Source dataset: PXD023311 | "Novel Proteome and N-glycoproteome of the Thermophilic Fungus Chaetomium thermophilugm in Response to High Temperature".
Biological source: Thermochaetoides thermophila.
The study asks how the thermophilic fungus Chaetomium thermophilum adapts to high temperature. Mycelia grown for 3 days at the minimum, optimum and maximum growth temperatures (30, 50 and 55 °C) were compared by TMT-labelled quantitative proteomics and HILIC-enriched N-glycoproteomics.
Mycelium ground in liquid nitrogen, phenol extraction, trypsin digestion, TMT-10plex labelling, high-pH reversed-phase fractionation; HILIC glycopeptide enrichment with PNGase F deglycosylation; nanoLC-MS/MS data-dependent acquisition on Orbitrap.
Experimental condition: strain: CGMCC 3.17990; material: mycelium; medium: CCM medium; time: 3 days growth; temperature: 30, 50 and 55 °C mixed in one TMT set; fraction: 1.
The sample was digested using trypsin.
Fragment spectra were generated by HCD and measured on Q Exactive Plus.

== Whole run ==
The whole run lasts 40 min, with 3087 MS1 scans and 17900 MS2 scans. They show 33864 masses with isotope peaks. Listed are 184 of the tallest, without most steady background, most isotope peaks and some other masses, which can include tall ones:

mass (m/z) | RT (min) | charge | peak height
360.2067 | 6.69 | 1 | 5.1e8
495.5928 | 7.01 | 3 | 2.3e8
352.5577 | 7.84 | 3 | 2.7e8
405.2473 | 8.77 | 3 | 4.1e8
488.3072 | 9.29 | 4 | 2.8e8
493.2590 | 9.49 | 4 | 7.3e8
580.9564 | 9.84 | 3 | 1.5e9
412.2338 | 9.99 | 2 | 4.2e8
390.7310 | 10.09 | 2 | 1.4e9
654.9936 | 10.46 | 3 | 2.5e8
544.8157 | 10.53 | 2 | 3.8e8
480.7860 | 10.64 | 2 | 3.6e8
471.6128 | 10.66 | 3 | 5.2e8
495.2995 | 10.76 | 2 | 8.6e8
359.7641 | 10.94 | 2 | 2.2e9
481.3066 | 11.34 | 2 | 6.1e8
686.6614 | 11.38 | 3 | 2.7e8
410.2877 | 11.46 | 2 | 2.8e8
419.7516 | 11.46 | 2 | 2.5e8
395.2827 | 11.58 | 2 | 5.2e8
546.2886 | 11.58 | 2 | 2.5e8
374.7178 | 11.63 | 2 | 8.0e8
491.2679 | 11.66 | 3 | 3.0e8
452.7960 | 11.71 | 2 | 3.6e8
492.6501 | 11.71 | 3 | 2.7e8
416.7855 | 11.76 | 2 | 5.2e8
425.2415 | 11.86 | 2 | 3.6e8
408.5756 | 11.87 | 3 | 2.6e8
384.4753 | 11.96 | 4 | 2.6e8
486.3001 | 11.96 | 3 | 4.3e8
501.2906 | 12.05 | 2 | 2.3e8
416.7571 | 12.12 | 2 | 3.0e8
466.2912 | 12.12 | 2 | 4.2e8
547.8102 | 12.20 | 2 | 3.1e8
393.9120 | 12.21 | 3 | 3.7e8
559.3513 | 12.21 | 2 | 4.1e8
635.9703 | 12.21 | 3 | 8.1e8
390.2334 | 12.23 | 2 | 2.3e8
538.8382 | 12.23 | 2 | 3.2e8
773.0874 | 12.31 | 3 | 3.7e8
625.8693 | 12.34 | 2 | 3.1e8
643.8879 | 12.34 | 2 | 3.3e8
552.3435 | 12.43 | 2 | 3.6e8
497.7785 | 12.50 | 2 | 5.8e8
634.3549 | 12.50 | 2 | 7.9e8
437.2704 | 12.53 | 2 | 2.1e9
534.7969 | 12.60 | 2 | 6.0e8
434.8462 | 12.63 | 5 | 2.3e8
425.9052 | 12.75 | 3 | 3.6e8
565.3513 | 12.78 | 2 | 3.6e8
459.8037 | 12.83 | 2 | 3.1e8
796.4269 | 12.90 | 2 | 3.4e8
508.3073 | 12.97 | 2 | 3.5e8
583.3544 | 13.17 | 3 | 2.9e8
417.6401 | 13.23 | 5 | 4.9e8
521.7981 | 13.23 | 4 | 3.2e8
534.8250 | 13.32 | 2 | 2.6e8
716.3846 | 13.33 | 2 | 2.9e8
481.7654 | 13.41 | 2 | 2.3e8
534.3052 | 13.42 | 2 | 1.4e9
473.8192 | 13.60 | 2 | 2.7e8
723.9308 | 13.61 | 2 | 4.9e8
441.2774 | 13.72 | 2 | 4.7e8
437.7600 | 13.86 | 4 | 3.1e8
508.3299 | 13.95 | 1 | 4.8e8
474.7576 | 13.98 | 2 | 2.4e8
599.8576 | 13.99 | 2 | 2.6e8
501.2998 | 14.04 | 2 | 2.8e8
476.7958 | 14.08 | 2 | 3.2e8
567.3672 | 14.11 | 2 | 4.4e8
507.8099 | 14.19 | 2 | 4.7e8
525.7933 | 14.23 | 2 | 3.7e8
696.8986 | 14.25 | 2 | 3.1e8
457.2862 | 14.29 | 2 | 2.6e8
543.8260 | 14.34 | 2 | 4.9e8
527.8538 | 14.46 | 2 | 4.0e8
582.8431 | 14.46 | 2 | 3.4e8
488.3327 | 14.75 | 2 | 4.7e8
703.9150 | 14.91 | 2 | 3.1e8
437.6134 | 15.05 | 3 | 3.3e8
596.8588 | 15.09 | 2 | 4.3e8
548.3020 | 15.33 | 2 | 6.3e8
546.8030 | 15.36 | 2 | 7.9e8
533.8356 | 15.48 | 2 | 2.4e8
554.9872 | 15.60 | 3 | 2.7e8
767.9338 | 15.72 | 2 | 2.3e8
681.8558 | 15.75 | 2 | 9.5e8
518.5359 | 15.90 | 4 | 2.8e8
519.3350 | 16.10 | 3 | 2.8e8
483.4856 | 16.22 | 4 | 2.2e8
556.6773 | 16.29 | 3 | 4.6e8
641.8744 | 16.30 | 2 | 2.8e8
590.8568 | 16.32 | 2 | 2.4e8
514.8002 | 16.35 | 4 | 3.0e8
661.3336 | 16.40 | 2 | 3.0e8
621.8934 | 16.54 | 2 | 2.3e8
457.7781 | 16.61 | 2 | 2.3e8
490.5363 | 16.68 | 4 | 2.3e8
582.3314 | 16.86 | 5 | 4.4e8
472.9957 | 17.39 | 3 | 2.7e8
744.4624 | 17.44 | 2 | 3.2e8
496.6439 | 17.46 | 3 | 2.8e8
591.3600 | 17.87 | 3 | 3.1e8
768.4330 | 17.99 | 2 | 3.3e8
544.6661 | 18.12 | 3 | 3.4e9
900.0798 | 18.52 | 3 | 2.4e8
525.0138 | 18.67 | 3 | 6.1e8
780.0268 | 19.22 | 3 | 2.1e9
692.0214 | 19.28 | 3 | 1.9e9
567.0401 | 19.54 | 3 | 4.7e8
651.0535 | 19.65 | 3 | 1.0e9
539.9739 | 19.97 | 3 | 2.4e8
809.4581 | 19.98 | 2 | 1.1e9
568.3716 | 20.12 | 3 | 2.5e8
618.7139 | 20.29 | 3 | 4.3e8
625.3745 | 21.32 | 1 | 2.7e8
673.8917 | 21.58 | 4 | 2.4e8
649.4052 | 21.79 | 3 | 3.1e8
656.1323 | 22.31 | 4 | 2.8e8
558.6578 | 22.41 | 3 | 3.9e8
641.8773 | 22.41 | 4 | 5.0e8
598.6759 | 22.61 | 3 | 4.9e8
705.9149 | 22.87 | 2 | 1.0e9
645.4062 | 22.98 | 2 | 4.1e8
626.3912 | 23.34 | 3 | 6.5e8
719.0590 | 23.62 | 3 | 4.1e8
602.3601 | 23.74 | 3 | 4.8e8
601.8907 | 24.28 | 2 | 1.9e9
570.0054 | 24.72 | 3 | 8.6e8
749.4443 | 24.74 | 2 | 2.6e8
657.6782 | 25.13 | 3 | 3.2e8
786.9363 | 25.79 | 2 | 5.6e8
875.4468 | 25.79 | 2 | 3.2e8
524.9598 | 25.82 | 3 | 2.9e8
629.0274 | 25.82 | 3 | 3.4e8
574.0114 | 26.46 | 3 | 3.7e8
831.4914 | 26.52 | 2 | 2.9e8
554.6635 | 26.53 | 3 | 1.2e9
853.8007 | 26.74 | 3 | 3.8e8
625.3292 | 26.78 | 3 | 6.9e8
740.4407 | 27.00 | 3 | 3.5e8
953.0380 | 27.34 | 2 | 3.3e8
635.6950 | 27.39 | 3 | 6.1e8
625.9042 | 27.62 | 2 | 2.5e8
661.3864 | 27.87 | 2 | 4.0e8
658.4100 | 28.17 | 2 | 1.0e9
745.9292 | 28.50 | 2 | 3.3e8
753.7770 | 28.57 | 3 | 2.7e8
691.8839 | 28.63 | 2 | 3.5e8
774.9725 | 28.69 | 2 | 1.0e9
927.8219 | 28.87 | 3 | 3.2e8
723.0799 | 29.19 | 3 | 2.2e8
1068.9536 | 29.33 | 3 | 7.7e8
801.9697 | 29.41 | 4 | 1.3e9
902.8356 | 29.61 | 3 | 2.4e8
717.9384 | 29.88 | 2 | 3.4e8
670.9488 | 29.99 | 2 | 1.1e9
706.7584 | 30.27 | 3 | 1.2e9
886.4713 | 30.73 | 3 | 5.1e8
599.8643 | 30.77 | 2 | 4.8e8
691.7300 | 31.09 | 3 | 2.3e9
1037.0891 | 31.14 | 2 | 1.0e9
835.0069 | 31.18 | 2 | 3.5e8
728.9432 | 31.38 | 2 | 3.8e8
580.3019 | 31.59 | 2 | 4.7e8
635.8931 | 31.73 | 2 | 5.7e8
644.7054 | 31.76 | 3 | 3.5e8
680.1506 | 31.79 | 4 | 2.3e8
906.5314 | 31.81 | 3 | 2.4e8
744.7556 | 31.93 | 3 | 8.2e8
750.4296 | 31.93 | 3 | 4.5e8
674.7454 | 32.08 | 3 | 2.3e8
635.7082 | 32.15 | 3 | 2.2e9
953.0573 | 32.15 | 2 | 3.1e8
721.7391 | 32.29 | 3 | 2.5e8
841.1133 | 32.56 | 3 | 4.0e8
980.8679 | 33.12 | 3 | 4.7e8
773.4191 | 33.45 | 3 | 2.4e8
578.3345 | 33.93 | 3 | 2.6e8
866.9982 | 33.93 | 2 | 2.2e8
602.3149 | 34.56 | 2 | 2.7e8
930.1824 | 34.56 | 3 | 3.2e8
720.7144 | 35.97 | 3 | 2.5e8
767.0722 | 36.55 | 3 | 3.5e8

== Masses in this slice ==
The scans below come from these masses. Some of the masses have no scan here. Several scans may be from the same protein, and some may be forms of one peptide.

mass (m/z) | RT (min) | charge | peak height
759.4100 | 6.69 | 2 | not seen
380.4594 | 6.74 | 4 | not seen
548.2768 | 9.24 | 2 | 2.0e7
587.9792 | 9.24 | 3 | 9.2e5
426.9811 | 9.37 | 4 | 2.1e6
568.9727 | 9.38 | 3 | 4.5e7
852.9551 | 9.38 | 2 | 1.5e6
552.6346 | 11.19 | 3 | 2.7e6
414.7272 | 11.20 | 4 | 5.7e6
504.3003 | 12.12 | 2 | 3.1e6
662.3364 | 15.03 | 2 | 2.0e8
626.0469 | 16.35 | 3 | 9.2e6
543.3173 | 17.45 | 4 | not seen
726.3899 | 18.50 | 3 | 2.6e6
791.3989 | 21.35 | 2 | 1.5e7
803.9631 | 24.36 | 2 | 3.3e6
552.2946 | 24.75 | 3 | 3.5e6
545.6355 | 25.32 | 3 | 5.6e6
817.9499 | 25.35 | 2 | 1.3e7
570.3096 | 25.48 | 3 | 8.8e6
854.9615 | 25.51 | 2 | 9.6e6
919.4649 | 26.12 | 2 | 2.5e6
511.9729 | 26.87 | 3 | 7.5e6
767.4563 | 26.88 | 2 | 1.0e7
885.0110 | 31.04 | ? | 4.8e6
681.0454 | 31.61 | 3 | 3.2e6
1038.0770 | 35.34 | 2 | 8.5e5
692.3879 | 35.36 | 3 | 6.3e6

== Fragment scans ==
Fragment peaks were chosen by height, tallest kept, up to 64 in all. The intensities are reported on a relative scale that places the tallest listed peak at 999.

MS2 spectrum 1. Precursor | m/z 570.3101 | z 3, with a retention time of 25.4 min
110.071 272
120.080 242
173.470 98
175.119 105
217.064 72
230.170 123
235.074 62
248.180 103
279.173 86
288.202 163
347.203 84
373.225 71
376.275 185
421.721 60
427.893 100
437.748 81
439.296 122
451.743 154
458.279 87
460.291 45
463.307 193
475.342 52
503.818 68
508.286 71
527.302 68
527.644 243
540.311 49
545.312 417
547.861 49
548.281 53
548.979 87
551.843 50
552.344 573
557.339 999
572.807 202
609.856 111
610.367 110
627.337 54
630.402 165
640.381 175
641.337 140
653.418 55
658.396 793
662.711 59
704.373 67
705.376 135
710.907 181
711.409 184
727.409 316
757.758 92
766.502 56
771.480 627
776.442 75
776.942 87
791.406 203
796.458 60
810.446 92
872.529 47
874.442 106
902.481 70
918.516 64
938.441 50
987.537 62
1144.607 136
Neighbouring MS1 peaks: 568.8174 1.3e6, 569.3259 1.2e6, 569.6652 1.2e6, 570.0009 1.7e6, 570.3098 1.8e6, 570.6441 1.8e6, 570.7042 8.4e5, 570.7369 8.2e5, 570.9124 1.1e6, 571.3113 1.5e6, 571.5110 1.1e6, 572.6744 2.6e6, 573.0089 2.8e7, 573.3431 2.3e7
Matches:
- (+229.16)-VESILM(+15.99)SM(+15.99)PLTAR (prob. 99%)
Protein: coproporphyrinogen oxidase (CTHT_0005000, G0RY10, Chaetomium thermophilum)
Marked peaks: 175.12 [y1], 217.06 [internal M(+15.99)S-H2O], 230.17 [whole tag], 235.07 [internal M(+15.99)S], 279.17 [y5^2+], 347.20 [y3], 458.28 [b2], 460.29 [y4], 527.30 [b3-H2O], 540.31 [y5-NH3], 545.31 [b3], 548.98 [precursor-CH4SO^3+], 557.34 [y5], 630.40 [a4], 640.38 [b4-H2O], 658.40 [b4], 704.37 [y6], 727.41 [y7-CH4SO], 771.48 [b5], 791.41 [y7], 874.44 [y8-CH4SO], 918.52 [b6], 938.44 [y8], 987.54 [b7-H2O]

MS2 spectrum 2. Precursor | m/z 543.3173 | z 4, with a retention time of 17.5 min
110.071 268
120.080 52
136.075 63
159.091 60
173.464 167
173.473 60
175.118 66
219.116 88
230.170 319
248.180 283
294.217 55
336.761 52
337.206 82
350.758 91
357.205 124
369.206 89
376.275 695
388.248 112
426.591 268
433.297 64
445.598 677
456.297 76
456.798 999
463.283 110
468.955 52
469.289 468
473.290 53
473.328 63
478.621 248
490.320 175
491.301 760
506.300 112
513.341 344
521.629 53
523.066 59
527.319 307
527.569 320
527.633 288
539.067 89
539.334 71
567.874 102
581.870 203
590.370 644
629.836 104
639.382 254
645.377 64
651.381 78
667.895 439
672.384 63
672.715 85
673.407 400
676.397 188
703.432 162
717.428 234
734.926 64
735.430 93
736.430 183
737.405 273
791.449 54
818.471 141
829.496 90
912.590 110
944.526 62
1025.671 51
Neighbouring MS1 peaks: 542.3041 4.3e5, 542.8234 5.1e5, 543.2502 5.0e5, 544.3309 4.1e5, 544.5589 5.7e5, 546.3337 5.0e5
Matches:
- (+229.16)-K(+229.16)IPDIHDGVM(+15.99)VDK(+229.16) (prob. 99%)
Protein: Transmembrane protein (CTHT_0012080, G0S123, Chaetomium thermophilum)
Marked peaks: 110.07 [immonium H], 230.17 [whole tag], 294.22 [b1^2+], 337.21 [y4-CH4SO^2+], 350.76 [b2^2+], 369.21 [y4^2+], 376.28 [y1], 388.25 [b6^3+], 426.59 [b7^3+], 445.60 [b8^3+], 456.80 [b4^2+], 473.29 [y2-H2O], 478.62 [b9^3+], 491.30 [y2], 513.34 [b5^2+], 527.32 [precursor-CH4SO^4+], 527.57 [precursor-CH4SO^4+ isotope], 527.63 [b10^3+], 581.87 [b6^2+], 590.37 [y3], 629.84 [y9^2+], 639.38 [b7^2+], 667.90 [b8^2+], 673.41 [y4-CH4SO], 717.43 [b9^2+], 737.41 [y4], 829.50 [y6-CH4SO], 912.59 [b4], 944.53 [y7-CH4SO], 1025.67 [b5]

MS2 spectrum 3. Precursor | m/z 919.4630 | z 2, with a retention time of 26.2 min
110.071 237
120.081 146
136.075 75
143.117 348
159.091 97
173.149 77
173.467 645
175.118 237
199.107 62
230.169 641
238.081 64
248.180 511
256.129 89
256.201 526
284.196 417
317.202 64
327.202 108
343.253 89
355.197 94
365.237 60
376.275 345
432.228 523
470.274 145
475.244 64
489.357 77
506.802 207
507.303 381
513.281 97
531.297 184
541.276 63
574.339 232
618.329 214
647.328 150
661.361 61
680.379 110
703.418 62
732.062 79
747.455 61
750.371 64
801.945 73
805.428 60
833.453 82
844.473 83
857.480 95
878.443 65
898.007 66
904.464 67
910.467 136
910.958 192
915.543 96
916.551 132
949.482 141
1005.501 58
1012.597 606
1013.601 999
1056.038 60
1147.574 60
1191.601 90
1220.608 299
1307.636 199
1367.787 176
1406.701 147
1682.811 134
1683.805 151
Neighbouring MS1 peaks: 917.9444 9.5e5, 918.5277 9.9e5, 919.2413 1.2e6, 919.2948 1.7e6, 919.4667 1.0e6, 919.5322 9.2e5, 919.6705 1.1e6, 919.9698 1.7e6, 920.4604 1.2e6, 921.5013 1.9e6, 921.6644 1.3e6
Matches:
- (+229.16)-SDVSPYALEMGLGNR (prob. 90%)
Protein: Transmembrane protein (CTHT_0012080, G0S123, Chaetomium thermophilum)
Marked peaks: 136.08 [immonium Y], 175.12 [y1], 230.17 [whole tag], 317.20 [b1], 432.23 [b2], 513.28 [b3-H2O], 531.30 [b3], 618.33 [b4], 647.33 [y6], 878.44 [b6], 910.47 [precursor-H2O^2+], 910.96 [precursor-NH3^2+], 949.48 [b7], 1191.60 [b9], 1220.61 [y11], 1307.64 [y12], 1406.70 [y13]

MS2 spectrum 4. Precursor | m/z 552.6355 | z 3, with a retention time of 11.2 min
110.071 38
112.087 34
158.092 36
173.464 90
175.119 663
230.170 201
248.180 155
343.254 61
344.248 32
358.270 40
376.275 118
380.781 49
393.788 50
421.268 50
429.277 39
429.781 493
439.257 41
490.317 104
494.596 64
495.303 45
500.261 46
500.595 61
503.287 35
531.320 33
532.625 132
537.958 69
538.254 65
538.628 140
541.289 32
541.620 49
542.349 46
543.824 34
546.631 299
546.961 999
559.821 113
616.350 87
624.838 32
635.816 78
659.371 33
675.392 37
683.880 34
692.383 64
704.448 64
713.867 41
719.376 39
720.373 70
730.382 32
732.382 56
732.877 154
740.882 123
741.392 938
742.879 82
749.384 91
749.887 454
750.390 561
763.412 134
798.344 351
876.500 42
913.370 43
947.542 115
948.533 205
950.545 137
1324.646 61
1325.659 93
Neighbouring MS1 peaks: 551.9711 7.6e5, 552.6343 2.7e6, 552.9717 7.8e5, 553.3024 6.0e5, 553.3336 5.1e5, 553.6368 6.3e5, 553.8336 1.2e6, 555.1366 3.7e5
Matches:
- (+229.16)-RK(+229.16)DMEFTDR (prob. 99%)
Protein: coproporphyrinogen oxidase (CTHT_0005000, G0RY10, Chaetomium thermophilum)
Marked peaks: 112.09 [immonium R-NH3], 158.09 [y1-NH3], 175.12 [y1], 230.17 [whole tag], 421.27 [b3-NH3^2+], 429.78 [b3^2+], 495.30 [b4^2+], 546.63 [precursor-H2O^3+], 546.96 [precursor-NH3^3+], 559.82 [b5^2+], 624.84 [b6-NH3^2+], 635.82 [y8^2+], 683.88 [b7^2+], 732.38 [b8-H2O^2+], 732.88 [b8-NH3^2+], 741.39 [b8^2+], 798.34 [y6], 913.37 [y7]

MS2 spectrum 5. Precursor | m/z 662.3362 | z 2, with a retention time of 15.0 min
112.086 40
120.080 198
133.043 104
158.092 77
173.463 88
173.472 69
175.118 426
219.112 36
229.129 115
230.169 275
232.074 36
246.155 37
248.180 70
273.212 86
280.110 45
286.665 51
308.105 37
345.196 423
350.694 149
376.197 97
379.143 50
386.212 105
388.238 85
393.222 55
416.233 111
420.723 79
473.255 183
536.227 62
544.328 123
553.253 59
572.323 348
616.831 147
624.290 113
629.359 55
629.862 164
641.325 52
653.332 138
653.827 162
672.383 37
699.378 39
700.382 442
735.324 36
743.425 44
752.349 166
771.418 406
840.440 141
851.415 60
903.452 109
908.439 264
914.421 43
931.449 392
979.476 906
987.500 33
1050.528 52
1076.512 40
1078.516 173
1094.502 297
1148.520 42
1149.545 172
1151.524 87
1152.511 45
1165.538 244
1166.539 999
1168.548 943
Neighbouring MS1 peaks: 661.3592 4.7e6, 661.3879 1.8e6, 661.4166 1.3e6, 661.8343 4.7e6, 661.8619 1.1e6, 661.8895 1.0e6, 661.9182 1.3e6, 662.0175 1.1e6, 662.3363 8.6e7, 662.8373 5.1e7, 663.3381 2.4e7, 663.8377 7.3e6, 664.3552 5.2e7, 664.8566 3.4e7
Matches:
- (+229.16)-DAGVQAC(+57.02)FAR (prob. 99%)
Protein: Uncharacterized protein (CTHT_0022920, G0S4I2, Chaetomium thermophilum)
Marked peaks: 112.09 [immonium R-NH3], 120.08 [immonium F], 133.04 [immonium C(cam)], 158.09 [y1-NH3], 175.12 [y1], 219.11 [internal FA], 229.13 [y2-NH3], 230.17 [whole tag], 232.07 [internal AC(+57.02)], 246.16 [y2], 280.11 [internal C(+57.02)F-CO], 308.11 [internal C(+57.02)F], 345.20 [b1], 376.20 [y3-NH3], 379.14 [internal AC(+57.02)F], 388.24 [a2], 393.22 [y3], 416.23 [b2], 473.26 [b3], 536.23 [y4-NH3], 544.33 [a4], 553.25 [y4], 572.32 [b4], 624.29 [y5], 653.33 [precursor-H2O^2+], 653.83 [precursor-NH3^2+], 672.38 [a5], 700.38 [b5], 735.32 [y6-NH3], 743.43 [a6], 752.35 [y6], 771.42 [b6], 851.42 [y7], 903.45 [a7], 908.44 [y8], 914.42 [b7-NH3], 931.45 [b7], 979.48 [y9], 1050.53 [a8], 1078.52 [b8], 1149.55 [b9]

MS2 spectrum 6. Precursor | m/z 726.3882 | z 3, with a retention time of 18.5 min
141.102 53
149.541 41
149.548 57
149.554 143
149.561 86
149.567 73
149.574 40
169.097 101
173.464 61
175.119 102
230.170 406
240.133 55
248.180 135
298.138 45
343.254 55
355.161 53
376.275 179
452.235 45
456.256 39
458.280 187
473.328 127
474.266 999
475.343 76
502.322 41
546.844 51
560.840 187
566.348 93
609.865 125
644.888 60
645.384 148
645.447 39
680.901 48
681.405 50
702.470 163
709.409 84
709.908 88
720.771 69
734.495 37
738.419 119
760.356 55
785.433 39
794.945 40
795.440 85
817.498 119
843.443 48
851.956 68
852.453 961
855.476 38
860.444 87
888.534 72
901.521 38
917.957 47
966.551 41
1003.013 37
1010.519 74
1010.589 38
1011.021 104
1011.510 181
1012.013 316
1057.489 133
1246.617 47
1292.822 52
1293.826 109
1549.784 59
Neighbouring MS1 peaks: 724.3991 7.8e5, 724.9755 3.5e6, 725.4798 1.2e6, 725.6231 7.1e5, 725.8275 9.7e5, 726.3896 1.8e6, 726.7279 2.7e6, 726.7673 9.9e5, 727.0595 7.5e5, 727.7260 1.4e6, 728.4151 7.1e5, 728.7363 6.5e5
Matches:
- (+229.16)-LDFASK(+229.16)PAEGNDPTTR (prob. 99%)
Protein: RRM domain-containing protein (CTHT_0060190, G0SEZ0, Chaetomium thermophilum)
Marked peaks: 141.10 [internal PA-CO], 169.10 [internal PA], 175.12 [y1], 230.17 [whole tag], 298.14 [internal PAE], 343.25 [b1], 355.16 [internal PAEG], 456.26 [y4-H2O], 458.28 [b2], 474.27 [y4], 560.84 [b6^2+], 644.89 [b8^2+], 709.41 [b9^2+], 709.91 [b9^2+ isotope], 760.36 [y7], 794.95 [b11^2+], 843.44 [b12-H2O^2+], 852.45 [b12^2+], 860.44 [y14^2+], 917.96 [y15^2+], 1057.49 [y10]

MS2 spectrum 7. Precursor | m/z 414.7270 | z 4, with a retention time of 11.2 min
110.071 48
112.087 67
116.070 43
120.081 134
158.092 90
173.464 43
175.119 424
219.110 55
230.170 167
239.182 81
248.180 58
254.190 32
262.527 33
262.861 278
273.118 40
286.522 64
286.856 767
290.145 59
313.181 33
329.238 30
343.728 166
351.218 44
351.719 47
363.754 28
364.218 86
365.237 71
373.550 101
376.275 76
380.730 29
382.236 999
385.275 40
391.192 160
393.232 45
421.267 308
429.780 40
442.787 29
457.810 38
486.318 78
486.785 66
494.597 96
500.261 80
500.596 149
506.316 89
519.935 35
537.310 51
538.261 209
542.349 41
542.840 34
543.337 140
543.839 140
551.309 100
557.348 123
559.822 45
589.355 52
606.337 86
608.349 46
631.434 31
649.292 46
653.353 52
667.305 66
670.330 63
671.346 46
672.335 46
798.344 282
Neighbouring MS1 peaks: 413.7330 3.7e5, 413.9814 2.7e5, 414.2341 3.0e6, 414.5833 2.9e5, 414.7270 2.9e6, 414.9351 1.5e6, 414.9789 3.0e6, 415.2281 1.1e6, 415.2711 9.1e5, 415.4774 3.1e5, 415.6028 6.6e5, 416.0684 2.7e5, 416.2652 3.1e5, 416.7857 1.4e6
Same neutral mass as scan 4, at another charge and at about the same time. Shared peaks include that scan's b3^2+, b5^2+, y1 and y6.
Matches:
- (+229.16)-RK(+229.16)DMEFTDR (prob. 99%)
Protein: coproporphyrinogen oxidase (CTHT_0005000, G0RY10, Chaetomium thermophilum)
Marked peaks: 112.09 [immonium R-NH3], 120.08 [immonium F], 158.09 [y1-NH3], 175.12 [y1], 230.17 [whole tag], 273.12 [y2-NH3], 286.86 [b3^3+], 290.15 [y2], 363.75 [b2-NH3^2+], 373.55 [b5^3+], 391.19 [y3], 421.27 [b3-NH3^2+], 429.78 [b3^2+], 486.79 [b4-NH3^2+], 494.60 [b8^3+], 538.26 [y4], 551.31 [b5-NH3^2+], 559.82 [b5^2+], 649.29 [y5-H2O], 667.31 [y5], 798.34 [y6]

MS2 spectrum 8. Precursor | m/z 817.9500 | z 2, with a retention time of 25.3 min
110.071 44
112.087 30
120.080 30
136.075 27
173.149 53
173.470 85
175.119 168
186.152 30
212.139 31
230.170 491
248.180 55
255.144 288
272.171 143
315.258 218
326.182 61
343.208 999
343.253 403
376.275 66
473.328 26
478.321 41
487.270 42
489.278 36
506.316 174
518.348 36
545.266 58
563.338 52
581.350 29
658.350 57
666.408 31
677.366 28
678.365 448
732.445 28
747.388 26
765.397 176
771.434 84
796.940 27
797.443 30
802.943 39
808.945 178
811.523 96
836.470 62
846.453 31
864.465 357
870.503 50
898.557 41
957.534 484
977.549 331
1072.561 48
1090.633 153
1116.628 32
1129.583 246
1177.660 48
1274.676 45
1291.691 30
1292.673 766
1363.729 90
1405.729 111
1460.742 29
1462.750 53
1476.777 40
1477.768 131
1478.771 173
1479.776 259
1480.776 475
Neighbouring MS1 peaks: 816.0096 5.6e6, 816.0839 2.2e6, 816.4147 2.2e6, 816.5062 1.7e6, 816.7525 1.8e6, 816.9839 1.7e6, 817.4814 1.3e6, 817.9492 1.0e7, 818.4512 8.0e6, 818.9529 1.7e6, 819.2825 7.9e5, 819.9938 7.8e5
Matches:
- (+229.16)-LYGDSVLISDAPR (prob. 99%)
Protein: Uncharacterized protein (CTHT_0002710, G0RZE8, Chaetomium thermophilum)
Marked peaks: 112.09 [immonium R-NH3], 136.08 [immonium Y], 175.12 [y1], 230.17 [whole tag], 255.14 [y2-NH3], 272.17 [y2], 315.26 [a1], 326.18 [y3-NH3], 343.21 [y3], 343.25 [b1], 478.32 [a2], 506.32 [b2], 545.27 [y5], 563.34 [b3], 658.35 [y6], 678.37 [b4], 747.39 [b5-H2O], 765.40 [b5], 771.43 [y7], 808.95 [precursor-H2O^2+], 836.47 [a6], 846.45 [b6-H2O], 864.47 [b6], 870.50 [y8], 957.53 [y9], 977.55 [b7], 1072.56 [y10], 1090.63 [b8], 1129.58 [y11], 1177.66 [b9], 1274.68 [b10-H2O], 1363.73 [b11]

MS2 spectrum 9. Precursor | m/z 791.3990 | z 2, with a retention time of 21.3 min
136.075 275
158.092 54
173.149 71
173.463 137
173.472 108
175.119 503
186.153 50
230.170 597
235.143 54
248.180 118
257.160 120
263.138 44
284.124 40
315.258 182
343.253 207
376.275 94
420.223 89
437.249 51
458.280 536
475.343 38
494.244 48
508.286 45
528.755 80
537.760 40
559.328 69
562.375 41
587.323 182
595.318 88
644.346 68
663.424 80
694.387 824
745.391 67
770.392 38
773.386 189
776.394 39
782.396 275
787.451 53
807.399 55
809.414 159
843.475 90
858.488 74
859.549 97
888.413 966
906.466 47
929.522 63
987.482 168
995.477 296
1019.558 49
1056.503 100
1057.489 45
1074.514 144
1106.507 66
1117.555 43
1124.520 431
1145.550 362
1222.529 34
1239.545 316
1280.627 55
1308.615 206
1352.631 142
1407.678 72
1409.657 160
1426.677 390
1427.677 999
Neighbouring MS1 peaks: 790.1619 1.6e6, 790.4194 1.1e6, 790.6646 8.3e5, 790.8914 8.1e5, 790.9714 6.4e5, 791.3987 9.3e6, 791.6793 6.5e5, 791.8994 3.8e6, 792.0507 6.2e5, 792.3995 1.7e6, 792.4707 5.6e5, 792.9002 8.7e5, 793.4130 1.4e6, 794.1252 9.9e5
Matches:
- (+229.16)-LDEGEDVSAYVR (prob. 99%)
Protein: Monooxygenase-like protein (CTHT_0026860, G0S6U0, Chaetomium thermophilum)
Marked peaks: 136.08 [immonium Y], 158.09 [y1-NH3], 175.12 [y1], 230.17 [whole tag], 235.14 [internal YV-CO], 257.16 [y2-NH3], 263.14 [internal YV], 315.26 [a1], 343.25 [b1], 420.22 [y3-NH3], 437.25 [y3], 458.28 [b2], 508.29 [y4], 559.33 [a3], 587.32 [b3], 595.32 [y5], 644.35 [b4], 694.39 [y6], 745.39 [a5], 773.39 [b5], 782.40 [precursor-H2O^2+], 809.41 [y7], 888.41 [b6], 987.48 [b7], 995.48 [y9], 1056.50 [b8-H2O], 1074.51 [b8], 1106.51 [y10-H2O], 1117.56 [a9], 1124.52 [y10], 1145.55 [b9], 1222.53 [y11-NH3], 1239.55 [y11], 1308.62 [b10], 1407.68 [b11]

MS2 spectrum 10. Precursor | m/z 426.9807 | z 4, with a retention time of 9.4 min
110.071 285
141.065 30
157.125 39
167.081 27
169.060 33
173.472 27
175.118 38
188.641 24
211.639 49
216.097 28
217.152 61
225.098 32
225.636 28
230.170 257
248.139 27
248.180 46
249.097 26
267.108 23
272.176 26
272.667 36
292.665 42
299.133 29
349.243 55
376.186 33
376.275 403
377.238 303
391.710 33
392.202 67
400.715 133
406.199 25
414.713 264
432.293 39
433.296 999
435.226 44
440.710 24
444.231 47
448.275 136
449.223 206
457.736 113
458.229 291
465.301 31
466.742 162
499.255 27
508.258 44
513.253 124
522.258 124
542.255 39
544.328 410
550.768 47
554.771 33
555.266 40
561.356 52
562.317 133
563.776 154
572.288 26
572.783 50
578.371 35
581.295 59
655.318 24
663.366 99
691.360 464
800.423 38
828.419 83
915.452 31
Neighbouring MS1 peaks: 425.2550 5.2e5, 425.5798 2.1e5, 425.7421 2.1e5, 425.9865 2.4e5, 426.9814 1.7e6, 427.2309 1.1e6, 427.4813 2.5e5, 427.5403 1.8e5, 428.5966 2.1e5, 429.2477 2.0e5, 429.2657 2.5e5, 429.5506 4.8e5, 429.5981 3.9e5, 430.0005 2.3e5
Matches:
- (+229.16)-FANEHSQTQGK(+229.16) (prob. 99%)
Protein: hydroxyacylglutathione hydrolase (CTHT_0066070, G0SGE8, Chaetomium thermophilum)
Marked peaks: 110.07 [immonium H], 188.64 [y1^2+], 216.10 [internal SQ], 217.15 [y2^2+], 225.10 [internal HS], 230.17 [whole tag], 249.10 [internal EH-H2O], 267.11 [internal EH], 272.67 [y3-NH3^2+], 349.24 [a1], 376.28 [y1], 377.24 [b1], 406.20 [b5-NH3^2+], 414.71 [b5^2+], 433.30 [y2], 448.28 [b2], 449.22 [b6-H2O^2+], 458.23 [b6^2+], 513.25 [b7-H2O^2+], 522.26 [b7^2+], 544.33 [y3-NH3], 561.36 [y3], 562.32 [b3], 563.78 [b8-H2O^2+], 572.78 [b8^2+], 663.37 [a4], 691.36 [b4], 800.42 [a5], 828.42 [b5], 915.45 [b6]

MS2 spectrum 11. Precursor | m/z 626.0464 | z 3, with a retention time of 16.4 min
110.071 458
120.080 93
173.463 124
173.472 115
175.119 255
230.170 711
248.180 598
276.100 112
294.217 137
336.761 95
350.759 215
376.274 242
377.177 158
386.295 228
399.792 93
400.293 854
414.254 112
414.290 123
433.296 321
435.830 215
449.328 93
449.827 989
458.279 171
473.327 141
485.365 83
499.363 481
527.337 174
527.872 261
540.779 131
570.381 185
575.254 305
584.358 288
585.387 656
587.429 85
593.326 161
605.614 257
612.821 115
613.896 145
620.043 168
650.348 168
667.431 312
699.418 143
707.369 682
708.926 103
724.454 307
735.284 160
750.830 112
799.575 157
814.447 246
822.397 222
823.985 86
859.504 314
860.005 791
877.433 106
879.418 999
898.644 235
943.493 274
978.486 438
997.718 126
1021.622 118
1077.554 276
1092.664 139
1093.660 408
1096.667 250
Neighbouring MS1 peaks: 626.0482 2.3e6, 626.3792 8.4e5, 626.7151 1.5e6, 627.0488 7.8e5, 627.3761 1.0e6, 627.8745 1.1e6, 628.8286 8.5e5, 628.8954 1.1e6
Matches:
- (+229.16)-K(+229.16)IVVVGDGGC(+57.02)GK(+229.16) (prob. 99%)
Protein: Uncharacterized protein (CTHT_0006440, G0RYE8, Chaetomium thermophilum)
Marked peaks: 230.17 [whole tag], 294.22 [b1^2+], 350.76 [b2^2+], 376.27 [y1], 400.29 [b3^2+], 433.30 [y2], 449.83 [b4^2+], 499.36 [b5^2+], 527.87 [b6^2+], 585.39 [b7^2+], 587.43 [b1], 593.33 [y3], 613.90 [b8^2+], 620.04 [precursor-H2O^3+], 650.35 [y4], 707.37 [y5], 799.58 [b3], 822.40 [y6], 879.42 [y7], 898.64 [b4], 978.49 [y8], 997.72 [b5], 1077.55 [y9]

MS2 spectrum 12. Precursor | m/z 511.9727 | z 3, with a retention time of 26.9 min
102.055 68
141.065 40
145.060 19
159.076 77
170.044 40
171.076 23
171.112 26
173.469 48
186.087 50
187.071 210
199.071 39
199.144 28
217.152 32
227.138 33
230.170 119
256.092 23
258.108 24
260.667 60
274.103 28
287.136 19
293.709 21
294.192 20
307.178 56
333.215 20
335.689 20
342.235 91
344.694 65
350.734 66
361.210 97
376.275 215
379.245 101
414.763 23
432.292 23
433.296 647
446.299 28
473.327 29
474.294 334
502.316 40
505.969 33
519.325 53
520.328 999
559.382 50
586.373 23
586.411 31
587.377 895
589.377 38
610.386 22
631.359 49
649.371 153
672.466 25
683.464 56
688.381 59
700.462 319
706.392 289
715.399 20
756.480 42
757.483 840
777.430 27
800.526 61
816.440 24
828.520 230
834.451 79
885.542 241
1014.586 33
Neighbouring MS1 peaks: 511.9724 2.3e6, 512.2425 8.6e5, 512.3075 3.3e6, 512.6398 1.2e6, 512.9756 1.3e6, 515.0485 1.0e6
Matches:
- (+229.16)-MLLLGAGESGK(+229.16) (prob. 99%)
Protein: Uncharacterized protein (CTHT_0022920, G0S4I2, Chaetomium thermophilum)
Marked peaks: 102.06 [immonium E], 145.06 [internal SG], 159.08 [internal GE-CO], 171.11 [internal LG], 186.09 [internal GAG], 187.07 [internal GE], 217.15 [y2^2+], 230.17 [whole tag], 256.09 [internal GES-H2O], 258.11 [internal AGE], 260.67 [y3^2+], 274.10 [internal GES], 333.22 [a1], 344.69 [y5-H2O^2+], 361.21 [b1], 376.28 [y1], 433.30 [y2], 446.30 [a2], 474.29 [b2], 502.32 [y3-H2O], 505.97 [precursor-H2O^3+], 520.33 [y3], 559.38 [a3], 587.38 [b3], 631.36 [y4-H2O], 649.37 [y4], 672.47 [a4], 688.38 [y5-H2O], 700.46 [b4], 706.39 [y5], 757.48 [b5], 777.43 [y6], 800.53 [a6], 816.44 [y7-H2O], 828.52 [b6], 834.45 [y7], 885.54 [b7], 1014.59 [b8]

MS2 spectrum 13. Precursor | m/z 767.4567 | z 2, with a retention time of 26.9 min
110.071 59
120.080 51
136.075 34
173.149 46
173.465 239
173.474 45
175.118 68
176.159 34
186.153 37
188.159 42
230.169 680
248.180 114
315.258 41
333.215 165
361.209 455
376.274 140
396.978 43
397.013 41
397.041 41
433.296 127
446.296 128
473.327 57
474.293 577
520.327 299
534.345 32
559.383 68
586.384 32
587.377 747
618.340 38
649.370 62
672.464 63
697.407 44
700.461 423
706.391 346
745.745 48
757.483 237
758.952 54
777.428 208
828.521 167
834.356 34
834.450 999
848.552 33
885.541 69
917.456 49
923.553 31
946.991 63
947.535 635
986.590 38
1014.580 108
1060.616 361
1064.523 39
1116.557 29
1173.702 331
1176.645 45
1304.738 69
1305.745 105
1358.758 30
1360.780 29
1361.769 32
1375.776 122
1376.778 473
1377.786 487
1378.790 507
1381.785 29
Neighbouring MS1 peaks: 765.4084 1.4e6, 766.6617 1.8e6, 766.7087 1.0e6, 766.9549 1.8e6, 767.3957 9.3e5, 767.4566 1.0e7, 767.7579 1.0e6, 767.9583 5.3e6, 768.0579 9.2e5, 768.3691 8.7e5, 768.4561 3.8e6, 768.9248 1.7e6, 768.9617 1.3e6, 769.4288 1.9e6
Same neutral mass as scan 12, at another charge and at about the same time. Recurring here: that scan's b8, y1, y2, y3, y4, y5, y6 and y7.
Matches:
- (+229.16)-MLLLGAGESGK(+229.16) (prob. 99%)
Protein: Uncharacterized protein (CTHT_0022920, G0S4I2, Chaetomium thermophilum)
Marked peaks: 230.17 [whole tag], 333.22 [a1], 361.21 [b1], 376.27 [y1], 433.30 [y2], 446.30 [a2], 474.29 [b2], 520.33 [y3], 559.38 [a3], 587.38 [b3], 649.37 [y4], 672.46 [a4], 700.46 [b4], 706.39 [y5], 757.48 [b5], 777.43 [y6], 828.52 [b6], 834.45 [y7], 885.54 [b7], 947.54 [y8], 986.59 [a8], 1014.58 [b8], 1060.62 [y9], 1173.70 [y10]

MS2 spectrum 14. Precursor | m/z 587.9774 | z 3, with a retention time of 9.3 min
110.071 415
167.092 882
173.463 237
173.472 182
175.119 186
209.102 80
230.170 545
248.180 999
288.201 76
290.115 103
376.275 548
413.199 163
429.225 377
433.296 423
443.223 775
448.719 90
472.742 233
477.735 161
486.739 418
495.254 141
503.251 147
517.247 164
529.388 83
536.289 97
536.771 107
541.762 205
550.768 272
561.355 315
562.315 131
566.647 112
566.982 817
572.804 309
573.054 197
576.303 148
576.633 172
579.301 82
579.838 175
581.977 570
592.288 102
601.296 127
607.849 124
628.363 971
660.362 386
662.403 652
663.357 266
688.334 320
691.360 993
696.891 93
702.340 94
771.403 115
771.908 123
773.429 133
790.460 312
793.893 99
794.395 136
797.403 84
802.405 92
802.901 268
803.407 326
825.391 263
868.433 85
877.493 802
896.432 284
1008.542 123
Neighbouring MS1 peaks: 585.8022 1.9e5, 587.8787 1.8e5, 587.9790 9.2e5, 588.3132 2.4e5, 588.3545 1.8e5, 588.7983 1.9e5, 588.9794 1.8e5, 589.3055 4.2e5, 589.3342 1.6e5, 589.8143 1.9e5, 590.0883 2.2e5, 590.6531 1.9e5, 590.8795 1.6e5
Relative to scan 10, this peptide measures about 57.02 Da heavier. Shared peaks include that scan's b3, b4, y1, y2 and y3. Shifted by that mass, divided by the ion's charge: scan 10's b5^2+ to 443.22, b6^2+ to 486.74, b7^2+ to 550.77, b8^2+ to 601.30.
Matches:
- (+229.16)-FANEH(+57.02)SQTQGK(+229.16) (prob. 90%)
Protein: hydroxyacylglutathione hydrolase (CTHT_0066070, G0SGE8, Chaetomium thermophilum)
Marked peaks: 110.07 [immonium H], 230.17 [whole tag], 376.28 [y1], 433.30 [y2], 443.22 [b5^2+], 477.74 [b6-H2O^2+], 486.74 [b6^2+], 536.29 [y7^2+], 541.76 [b7-H2O^2+], 550.77 [b7^2+], 561.36 [y3], 562.32 [b3], 581.98 [precursor-H2O^3+], 592.29 [b8-H2O^2+], 601.30 [b8^2+], 662.40 [y4], 691.36 [b4], 773.43 [y5-NH3], 790.46 [y5], 877.49 [y6]

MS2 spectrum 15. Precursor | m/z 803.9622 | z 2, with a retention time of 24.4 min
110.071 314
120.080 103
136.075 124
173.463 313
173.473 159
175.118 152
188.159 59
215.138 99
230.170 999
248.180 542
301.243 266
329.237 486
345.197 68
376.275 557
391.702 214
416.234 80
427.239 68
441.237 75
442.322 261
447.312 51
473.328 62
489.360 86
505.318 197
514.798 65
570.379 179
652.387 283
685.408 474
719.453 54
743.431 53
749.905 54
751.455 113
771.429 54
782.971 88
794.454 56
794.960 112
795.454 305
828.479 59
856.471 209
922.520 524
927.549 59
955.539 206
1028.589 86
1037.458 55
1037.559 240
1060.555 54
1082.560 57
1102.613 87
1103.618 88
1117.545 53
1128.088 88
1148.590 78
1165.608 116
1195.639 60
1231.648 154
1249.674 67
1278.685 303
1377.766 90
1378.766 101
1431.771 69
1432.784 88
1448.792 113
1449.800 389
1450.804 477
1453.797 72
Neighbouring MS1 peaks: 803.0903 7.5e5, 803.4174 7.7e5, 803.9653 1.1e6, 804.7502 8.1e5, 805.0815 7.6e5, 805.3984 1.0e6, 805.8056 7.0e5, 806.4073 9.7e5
Matches:
- (+229.16)-VLQDGNVFEK(+229.16) (prob. 99%)
Protein: coproporphyrinogen oxidase (CTHT_0005000, G0RY10, Chaetomium thermophilum)
Marked peaks: 120.08 [immonium F], 230.17 [whole tag], 301.24 [a1], 329.24 [b1], 376.28 [y1], 442.32 [b2], 505.32 [y2], 570.38 [b3], 652.39 [y3], 685.41 [b4], 751.46 [y4], 794.96 [precursor-H2O^2+], 795.45 [precursor-NH3^2+], 828.48 [a6], 856.47 [b6], 922.52 [y6], 927.55 [a7], 955.54 [b7], 1102.61 [b8], 1103.62 [b8 isotope], 1165.61 [y8], 1231.65 [b9], 1278.69 [y9]

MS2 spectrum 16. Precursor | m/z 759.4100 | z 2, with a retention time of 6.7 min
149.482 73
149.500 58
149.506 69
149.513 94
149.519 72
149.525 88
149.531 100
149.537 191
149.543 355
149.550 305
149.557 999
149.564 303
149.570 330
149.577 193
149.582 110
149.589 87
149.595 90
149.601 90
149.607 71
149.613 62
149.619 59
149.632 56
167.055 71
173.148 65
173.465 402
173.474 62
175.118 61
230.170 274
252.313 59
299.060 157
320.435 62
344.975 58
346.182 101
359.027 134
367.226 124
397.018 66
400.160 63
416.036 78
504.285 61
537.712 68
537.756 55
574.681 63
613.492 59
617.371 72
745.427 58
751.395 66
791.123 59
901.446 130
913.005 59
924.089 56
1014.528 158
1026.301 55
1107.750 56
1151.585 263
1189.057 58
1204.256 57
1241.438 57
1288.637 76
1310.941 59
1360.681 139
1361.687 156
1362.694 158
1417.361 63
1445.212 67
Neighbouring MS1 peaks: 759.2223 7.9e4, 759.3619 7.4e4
Matches:
- (+229.16)-HHLQQGLEGNR (prob. 85%)
Protein: hydroxyacylglutathione hydrolase (CTHT_0066070, G0SGE8, Chaetomium thermophilum)
Marked peaks: 175.12 [y1], 230.17 [whole tag], 346.18 [y3], 367.23 [b1], 504.29 [b2], 617.37 [b3], 745.43 [b4], 901.45 [y8], 1014.53 [y9], 1151.59 [y10]

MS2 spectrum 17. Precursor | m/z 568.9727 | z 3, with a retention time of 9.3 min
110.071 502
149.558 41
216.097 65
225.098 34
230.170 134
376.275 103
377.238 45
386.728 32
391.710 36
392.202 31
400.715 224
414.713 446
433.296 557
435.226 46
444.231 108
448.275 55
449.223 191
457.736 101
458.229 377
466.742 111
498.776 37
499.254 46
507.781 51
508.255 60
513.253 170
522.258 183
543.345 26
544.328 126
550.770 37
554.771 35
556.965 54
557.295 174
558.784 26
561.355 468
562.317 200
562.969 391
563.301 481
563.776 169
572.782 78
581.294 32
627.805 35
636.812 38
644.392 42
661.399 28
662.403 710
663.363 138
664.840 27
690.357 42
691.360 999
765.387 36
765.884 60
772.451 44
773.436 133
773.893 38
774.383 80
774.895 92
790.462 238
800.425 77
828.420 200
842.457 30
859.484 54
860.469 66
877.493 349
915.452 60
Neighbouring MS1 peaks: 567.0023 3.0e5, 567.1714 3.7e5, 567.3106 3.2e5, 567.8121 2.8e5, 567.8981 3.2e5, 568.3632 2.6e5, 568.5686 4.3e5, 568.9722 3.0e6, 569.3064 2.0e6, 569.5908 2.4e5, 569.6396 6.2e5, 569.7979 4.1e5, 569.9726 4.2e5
Same neutral mass as scan 10, in a different charge state and at about the same time. The peaks in common include scan 10's b5^2+, b6, b6^2+, b7^2+, b8^2+, y1, y2 and y3.
Matches:
- (+229.16)-FANEHSQTQGK(+229.16) (prob. 99%)
Protein: hydroxyacylglutathione hydrolase (CTHT_0066070, G0SGE8, Chaetomium thermophilum)
Marked peaks: 110.07 [immonium H], 216.10 [internal SQ], 225.10 [internal HS], 230.17 [whole tag], 376.28 [y1], 377.24 [b1], 386.73 [y5-H2O^2+], 414.71 [b5^2+], 433.30 [y2], 448.28 [b2], 449.22 [b6-H2O^2+], 458.23 [b6^2+], 498.78 [y7-H2O^2+], 507.78 [y7^2+], 513.25 [b7-H2O^2+], 522.26 [b7^2+], 543.35 [y3-H2O], 544.33 [y3-NH3], 561.36 [y3], 562.32 [b3], 562.97 [precursor-H2O^3+], 563.30 [precursor-NH3^3+], 563.78 [b8-H2O^2+], 572.78 [b8^2+], 627.81 [b9-H2O^2+], 636.81 [b9^2+], 644.39 [y4-H2O], 662.40 [y4], 663.36 [a4], 664.84 [y10^2+], 691.36 [b4], 772.45 [y5-H2O], 773.44 [y5-NH3], 790.46 [y5], 800.43 [a5], 828.42 [b5], 859.48 [y6-H2O], 860.47 [y6-NH3], 877.49 [y6], 915.45 [b6]

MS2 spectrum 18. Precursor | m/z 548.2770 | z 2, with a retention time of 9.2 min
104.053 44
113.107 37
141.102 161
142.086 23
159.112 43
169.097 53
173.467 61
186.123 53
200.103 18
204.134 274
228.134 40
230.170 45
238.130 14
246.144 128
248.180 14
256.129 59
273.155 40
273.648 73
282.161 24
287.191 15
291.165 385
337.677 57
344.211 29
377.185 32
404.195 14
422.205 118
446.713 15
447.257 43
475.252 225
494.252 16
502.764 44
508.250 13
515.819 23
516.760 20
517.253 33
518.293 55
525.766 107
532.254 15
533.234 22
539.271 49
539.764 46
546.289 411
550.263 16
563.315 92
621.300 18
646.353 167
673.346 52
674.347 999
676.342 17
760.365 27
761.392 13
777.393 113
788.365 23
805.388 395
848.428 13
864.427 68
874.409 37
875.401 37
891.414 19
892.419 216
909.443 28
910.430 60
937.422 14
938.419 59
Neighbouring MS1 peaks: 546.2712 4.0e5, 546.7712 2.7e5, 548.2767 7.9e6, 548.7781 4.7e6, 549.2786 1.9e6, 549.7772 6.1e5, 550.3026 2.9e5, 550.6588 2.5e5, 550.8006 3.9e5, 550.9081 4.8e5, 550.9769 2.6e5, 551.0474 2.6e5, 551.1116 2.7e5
Matches: unidentified

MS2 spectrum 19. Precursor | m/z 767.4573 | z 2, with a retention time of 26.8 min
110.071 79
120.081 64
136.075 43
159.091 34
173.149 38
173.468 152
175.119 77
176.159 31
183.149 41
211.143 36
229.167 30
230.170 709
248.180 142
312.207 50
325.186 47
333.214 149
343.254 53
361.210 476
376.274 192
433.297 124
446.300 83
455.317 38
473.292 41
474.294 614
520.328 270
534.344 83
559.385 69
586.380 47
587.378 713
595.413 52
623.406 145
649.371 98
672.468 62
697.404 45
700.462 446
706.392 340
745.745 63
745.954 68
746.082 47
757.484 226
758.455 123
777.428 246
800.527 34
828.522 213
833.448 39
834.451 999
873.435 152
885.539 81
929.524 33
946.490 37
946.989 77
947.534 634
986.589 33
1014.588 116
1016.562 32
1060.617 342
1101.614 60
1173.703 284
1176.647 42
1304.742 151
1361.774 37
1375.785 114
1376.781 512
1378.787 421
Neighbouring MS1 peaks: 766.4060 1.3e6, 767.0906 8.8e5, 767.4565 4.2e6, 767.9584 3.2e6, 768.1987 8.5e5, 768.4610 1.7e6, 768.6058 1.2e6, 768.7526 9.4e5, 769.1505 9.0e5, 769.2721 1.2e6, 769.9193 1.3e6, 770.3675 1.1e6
The same precursor as scan 13 and at about the same time. The peaks in common include scan 13's y3, y4, y5, y6, y7, y8, y9 and y10.
Matches:
- (+229.16)-MLLLGAGESGK(+229.16) (prob. 99%)
Protein: Uncharacterized protein (CTHT_0022920, G0S4I2, Chaetomium thermophilum)
Marked peaks: 230.17 [whole tag], 333.21 [a1], 361.21 [b1], 376.27 [y1], 433.30 [y2], 446.30 [a2], 474.29 [b2], 520.33 [y3], 559.39 [a3], 587.38 [b3], 649.37 [y4], 672.47 [a4], 700.46 [b4], 706.39 [y5], 757.48 [b5], 758.46 [precursor-H2O^2+], 777.43 [y6], 800.53 [a6], 828.52 [b6], 834.45 [y7], 885.54 [b7], 929.52 [y8-H2O], 947.53 [y8], 986.59 [a8], 1014.59 [b8], 1060.62 [y9], 1101.61 [b9], 1173.70 [y10]

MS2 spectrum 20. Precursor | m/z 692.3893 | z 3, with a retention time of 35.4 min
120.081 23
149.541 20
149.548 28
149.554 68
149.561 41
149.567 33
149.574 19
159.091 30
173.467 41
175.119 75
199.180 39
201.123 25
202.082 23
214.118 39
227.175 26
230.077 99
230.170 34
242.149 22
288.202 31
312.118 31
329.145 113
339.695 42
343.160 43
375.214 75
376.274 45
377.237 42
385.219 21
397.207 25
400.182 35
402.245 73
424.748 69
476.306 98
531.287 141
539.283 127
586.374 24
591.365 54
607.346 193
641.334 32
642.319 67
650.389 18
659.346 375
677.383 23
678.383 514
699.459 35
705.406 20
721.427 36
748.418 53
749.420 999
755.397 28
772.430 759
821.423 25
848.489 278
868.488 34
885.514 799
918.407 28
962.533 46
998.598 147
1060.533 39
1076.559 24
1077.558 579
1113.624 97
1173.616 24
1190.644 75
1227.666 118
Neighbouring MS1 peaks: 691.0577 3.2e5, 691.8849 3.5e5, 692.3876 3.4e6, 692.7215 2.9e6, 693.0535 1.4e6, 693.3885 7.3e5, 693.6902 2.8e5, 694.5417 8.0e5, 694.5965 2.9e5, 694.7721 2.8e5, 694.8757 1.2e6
Matches:
- (+229.16)-FVMAAVNDIIIQENLR (prob. 99%)
Protein: Uncharacterized protein (CTHT_0022920, G0S4I2, Chaetomium thermophilum)
Marked peaks: 120.08 [immonium F], 175.12 [y1], 199.18 [internal II-CO], 202.08 [internal ND-CO], 214.12 [internal VN], 227.18 [internal II], 230.08 [internal ND], 230.17 [whole tag], 242.15 [internal IQ], 288.20 [y2], 329.15 [internal VND], 343.16 [internal NDI], 377.24 [b1], 385.22 [y3-NH3], 400.18 [internal AVND], 402.25 [y3], 476.31 [b2], 531.29 [y4], 607.35 [b3], 641.33 [y5-H2O], 642.32 [y5-NH3], 650.39 [a4], 659.35 [y5], 678.38 [b4], 721.43 [a5], 749.42 [b5], 755.40 [y6-NH3], 772.43 [y6], 848.49 [b6], 868.49 [y7-NH3], 885.51 [y7], 962.53 [b7], 998.60 [y8], 1060.53 [b8-NH3], 1077.56 [b8], 1113.62 [y9], 1173.62 [b9-NH3], 1190.64 [b9], 1227.67 [y10]
Further peaks fit a co-eluting peptide: (+229.16)-LVGSIPELGSWNTNK(+229.16)/3 at m/z 691.73, with 376.27 [y1], 586.37 [b4], 591.37 [y3], 699.46 [b5], 705.41 [y4]

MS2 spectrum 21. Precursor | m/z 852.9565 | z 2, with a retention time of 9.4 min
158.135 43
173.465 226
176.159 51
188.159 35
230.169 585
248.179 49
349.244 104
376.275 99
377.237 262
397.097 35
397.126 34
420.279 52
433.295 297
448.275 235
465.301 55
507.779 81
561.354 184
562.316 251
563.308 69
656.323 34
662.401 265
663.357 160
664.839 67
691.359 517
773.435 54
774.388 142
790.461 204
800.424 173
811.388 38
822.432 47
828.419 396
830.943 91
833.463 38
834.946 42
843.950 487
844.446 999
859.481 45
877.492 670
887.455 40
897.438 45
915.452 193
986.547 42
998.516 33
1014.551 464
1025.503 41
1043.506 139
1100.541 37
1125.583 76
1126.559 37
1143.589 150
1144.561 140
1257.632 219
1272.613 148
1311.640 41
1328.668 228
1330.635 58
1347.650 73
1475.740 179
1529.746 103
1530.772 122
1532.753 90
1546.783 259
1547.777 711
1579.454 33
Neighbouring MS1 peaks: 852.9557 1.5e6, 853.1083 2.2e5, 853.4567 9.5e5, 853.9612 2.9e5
The same neutral mass as scan 17, in a different charge state and at about the same time. Shared peaks include that scan's y1, y2, y3, y4, y5, y6, y7^2+ and y10^2+.
Matches:
- (+229.16)-FANEHSQTQGK(+229.16) (prob. 99%)
Protein: hydroxyacylglutathione hydrolase (CTHT_0066070, G0SGE8, Chaetomium thermophilum)
Marked peaks: 230.17 [whole tag], 349.24 [a1], 376.28 [y1], 377.24 [b1], 420.28 [a2], 433.30 [y2], 448.28 [b2], 507.78 [y7^2+], 561.35 [y3], 562.32 [b3], 662.40 [y4], 664.84 [y10^2+], 691.36 [b4], 773.44 [y5-NH3], 790.46 [y5], 800.42 [a5], 811.39 [b5-NH3], 828.42 [b5], 843.95 [precursor-H2O^2+], 844.45 [precursor-NH3^2+], 859.48 [y6-H2O], 877.49 [y6], 887.46 [a6], 897.44 [b6-H2O], 915.45 [b6], 1014.55 [y7], 1025.50 [b7-H2O], 1043.51 [b7], 1125.58 [y8-H2O], 1143.59 [y8], 1144.56 [b8], 1257.63 [y9], 1272.61 [b9], 1328.67 [y10]

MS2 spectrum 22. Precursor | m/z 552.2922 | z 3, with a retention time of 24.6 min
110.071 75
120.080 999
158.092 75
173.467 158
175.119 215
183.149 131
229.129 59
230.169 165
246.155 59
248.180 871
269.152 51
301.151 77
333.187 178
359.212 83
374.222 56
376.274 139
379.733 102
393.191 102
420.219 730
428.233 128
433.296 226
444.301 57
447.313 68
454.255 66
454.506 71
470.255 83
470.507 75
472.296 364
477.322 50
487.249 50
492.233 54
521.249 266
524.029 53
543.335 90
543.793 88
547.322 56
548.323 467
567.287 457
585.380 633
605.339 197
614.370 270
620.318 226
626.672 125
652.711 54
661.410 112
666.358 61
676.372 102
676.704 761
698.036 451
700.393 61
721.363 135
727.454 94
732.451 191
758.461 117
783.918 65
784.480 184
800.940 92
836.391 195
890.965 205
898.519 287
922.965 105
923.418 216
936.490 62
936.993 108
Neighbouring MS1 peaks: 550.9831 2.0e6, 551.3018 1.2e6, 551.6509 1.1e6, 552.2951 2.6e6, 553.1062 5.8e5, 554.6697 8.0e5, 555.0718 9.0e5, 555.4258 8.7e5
Matches:
- (+229.16)-EIIFSN(+0.98)TVQSMR (prob. 99%)
Protein: Uncharacterized protein (CTHT_0022920, G0S4I2, Chaetomium thermophilum)
Marked peaks: 120.08 [immonium F], 158.09 [y1-NH3], 175.12 [y1], 230.17 [whole tag], 359.21 [b1], 393.19 [y3], 444.30 [a2], 472.30 [b2], 521.25 [y4], 585.38 [b3], 620.32 [y5], 721.36 [y6], 732.45 [b4], 836.39 [y7], 923.42 [y8]

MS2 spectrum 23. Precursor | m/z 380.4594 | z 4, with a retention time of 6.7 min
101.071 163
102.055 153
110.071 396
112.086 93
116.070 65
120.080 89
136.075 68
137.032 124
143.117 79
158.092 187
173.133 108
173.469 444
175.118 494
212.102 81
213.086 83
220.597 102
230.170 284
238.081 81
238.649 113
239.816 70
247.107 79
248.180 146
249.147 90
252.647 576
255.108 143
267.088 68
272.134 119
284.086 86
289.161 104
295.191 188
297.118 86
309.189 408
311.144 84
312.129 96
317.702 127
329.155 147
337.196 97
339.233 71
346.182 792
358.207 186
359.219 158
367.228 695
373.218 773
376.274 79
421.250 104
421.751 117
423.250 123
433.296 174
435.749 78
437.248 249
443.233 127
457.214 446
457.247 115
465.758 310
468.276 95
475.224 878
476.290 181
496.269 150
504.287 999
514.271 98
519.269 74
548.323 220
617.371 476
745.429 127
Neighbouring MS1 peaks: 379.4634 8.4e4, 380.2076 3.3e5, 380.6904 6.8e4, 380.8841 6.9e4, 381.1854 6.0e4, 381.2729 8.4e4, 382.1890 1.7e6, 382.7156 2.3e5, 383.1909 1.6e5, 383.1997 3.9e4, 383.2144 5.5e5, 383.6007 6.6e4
Matches:
- (+229.16)-HHLQQGLEGNR at M+1 (prob. 99%)
Protein: hydroxyacylglutathione hydrolase (CTHT_0066070, G0SGE8, Chaetomium thermophilum)
Marked peaks: 101.07 [immonium Q], 102.06 [immonium E], 110.07 [immonium H], 112.09 [immonium R-NH3], 158.09 [y1-NH3], 175.12 [y1], 230.17 [whole tag], 249.15 [b4^3+], 252.65 [b2^2+], 272.13 [y2-NH3], 289.16 [y2], 309.19 [b3^2+], 329.16 [y3-NH3], 339.23 [a1], 346.18 [y3], 367.23 [b1], 373.22 [b4^2+], 437.25 [b5^2+], 457.21 [y4-H2O], 457.25 [b6-NH3^2+], 465.76 [b6^2+], 475.22 [y4], 476.29 [a2], 504.29 [b2], 617.37 [b3], 745.43 [b4]

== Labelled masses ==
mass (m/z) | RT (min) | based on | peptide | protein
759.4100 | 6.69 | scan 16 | (+229.16)-HHLQQGLEGNR | hydroxyacylglutathione hydrolase (G0SGE8)
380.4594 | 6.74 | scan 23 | (+229.16)-HHLQQGLEGNR at M+1 | hydroxyacylglutathione hydrolase (G0SGE8)
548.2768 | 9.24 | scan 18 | no label | -
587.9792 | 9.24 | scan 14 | (+229.16)-FANEH(+57.02)SQTQGK(+229.16) | hydroxyacylglutathione hydrolase (G0SGE8)
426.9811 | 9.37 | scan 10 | (+229.16)-FANEHSQTQGK(+229.16) | hydroxyacylglutathione hydrolase (G0SGE8)
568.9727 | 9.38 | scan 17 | (+229.16)-FANEHSQTQGK(+229.16) | hydroxyacylglutathione hydrolase (G0SGE8)
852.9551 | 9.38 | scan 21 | (+229.16)-FANEHSQTQGK(+229.16) | hydroxyacylglutathione hydrolase (G0SGE8)
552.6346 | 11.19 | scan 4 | (+229.16)-RK(+229.16)DMEFTDR | coproporphyrinogen oxidase (G0RY10)
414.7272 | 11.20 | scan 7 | (+229.16)-RK(+229.16)DMEFTDR | coproporphyrinogen oxidase (G0RY10)
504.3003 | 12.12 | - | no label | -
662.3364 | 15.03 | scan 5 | (+229.16)-DAGVQAC(+57.02)FAR | Uncharacterized protein (G0S4I2)
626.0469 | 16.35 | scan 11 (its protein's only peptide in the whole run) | (+229.16)-K(+229.16)IVVVGDGGC(+57.02)GK(+229.16) | Uncharacterized protein (G0RYE8) (rests on one peptide)
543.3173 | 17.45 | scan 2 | (+229.16)-K(+229.16)IPDIHDGVM(+15.99)VDK(+229.16) | Transmembrane protein (G0S123)
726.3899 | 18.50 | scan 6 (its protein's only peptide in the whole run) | (+229.16)-LDFASK(+229.16)PAEGNDPTTR | RRM domain-containing protein (G0SEZ0) (rests on one peptide)
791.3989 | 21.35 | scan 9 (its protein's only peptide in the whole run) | (+229.16)-LDEGEDVSAYVR | Monooxygenase-like protein (G0S6U0) (rests on one peptide)
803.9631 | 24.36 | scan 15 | (+229.16)-VLQDGNVFEK(+229.16) | coproporphyrinogen oxidase (G0RY10)
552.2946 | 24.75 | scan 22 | (+229.16)-EIIFSN(+0.98)TVQSMR | Uncharacterized protein (G0S4I2)
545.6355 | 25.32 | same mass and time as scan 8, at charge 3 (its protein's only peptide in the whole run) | (+229.16)-LYGDSVLISDAPR | Uncharacterized protein (G0RZE8) (rests on one peptide)
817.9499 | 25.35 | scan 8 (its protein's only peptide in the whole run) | (+229.16)-LYGDSVLISDAPR | Uncharacterized protein (G0RZE8) (rests on one peptide)
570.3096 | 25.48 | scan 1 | (+229.16)-VESILM(+15.99)SM(+15.99)PLTAR | coproporphyrinogen oxidase (G0RY10)
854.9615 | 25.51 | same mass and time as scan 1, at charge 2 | (+229.16)-VESILM(+15.99)SM(+15.99)PLTAR | coproporphyrinogen oxidase (G0RY10)
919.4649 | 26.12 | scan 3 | (+229.16)-SDVSPYALEMGLGNR | Transmembrane protein (G0S123)
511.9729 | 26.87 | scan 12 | (+229.16)-MLLLGAGESGK(+229.16) | Uncharacterized protein (G0S4I2)
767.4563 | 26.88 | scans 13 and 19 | (+229.16)-MLLLGAGESGK(+229.16) | Uncharacterized protein (G0S4I2)
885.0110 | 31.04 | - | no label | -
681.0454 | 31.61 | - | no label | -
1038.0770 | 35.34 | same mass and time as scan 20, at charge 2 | (+229.16)-FVMAAVNDIIIQENLR | Uncharacterized protein (G0S4I2)
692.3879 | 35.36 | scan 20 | (+229.16)-FVMAAVNDIIIQENLR | Uncharacterized protein (G0S4I2)

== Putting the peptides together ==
- Scans 1, 4, 7 and 15: 3 peptides of coproporphyrinogen oxidase (CTHT_0005000, G0RY10, Chaetomium thermophilum). These scans cover residues 68-77, 256-264 and 298-310 of its 337 residues.
- Scans 2 and 3: 2 peptides of Transmembrane protein (CTHT_0012080, G0S123, Chaetomium thermophilum). These scans cover residues 95-107 and 352-366 of its 501 residues.
- Scans 5, 12, 13, 19, 20 and 22: 4 peptides of Uncharacterized protein (CTHT_0022920, G0S4I2, Chaetomium thermophilum). These scans cover residues 36-46, 71-82, 133-142 and 333-348 of its 353 residues.
- Scans 10, 14, 16, 17, 21 and 23: 2 peptides of hydroxyacylglutathione hydrolase (CTHT_0066070, G0SGE8, Chaetomium thermophilum). These scans cover residues 202-212 and 455-465 of its 511 residues.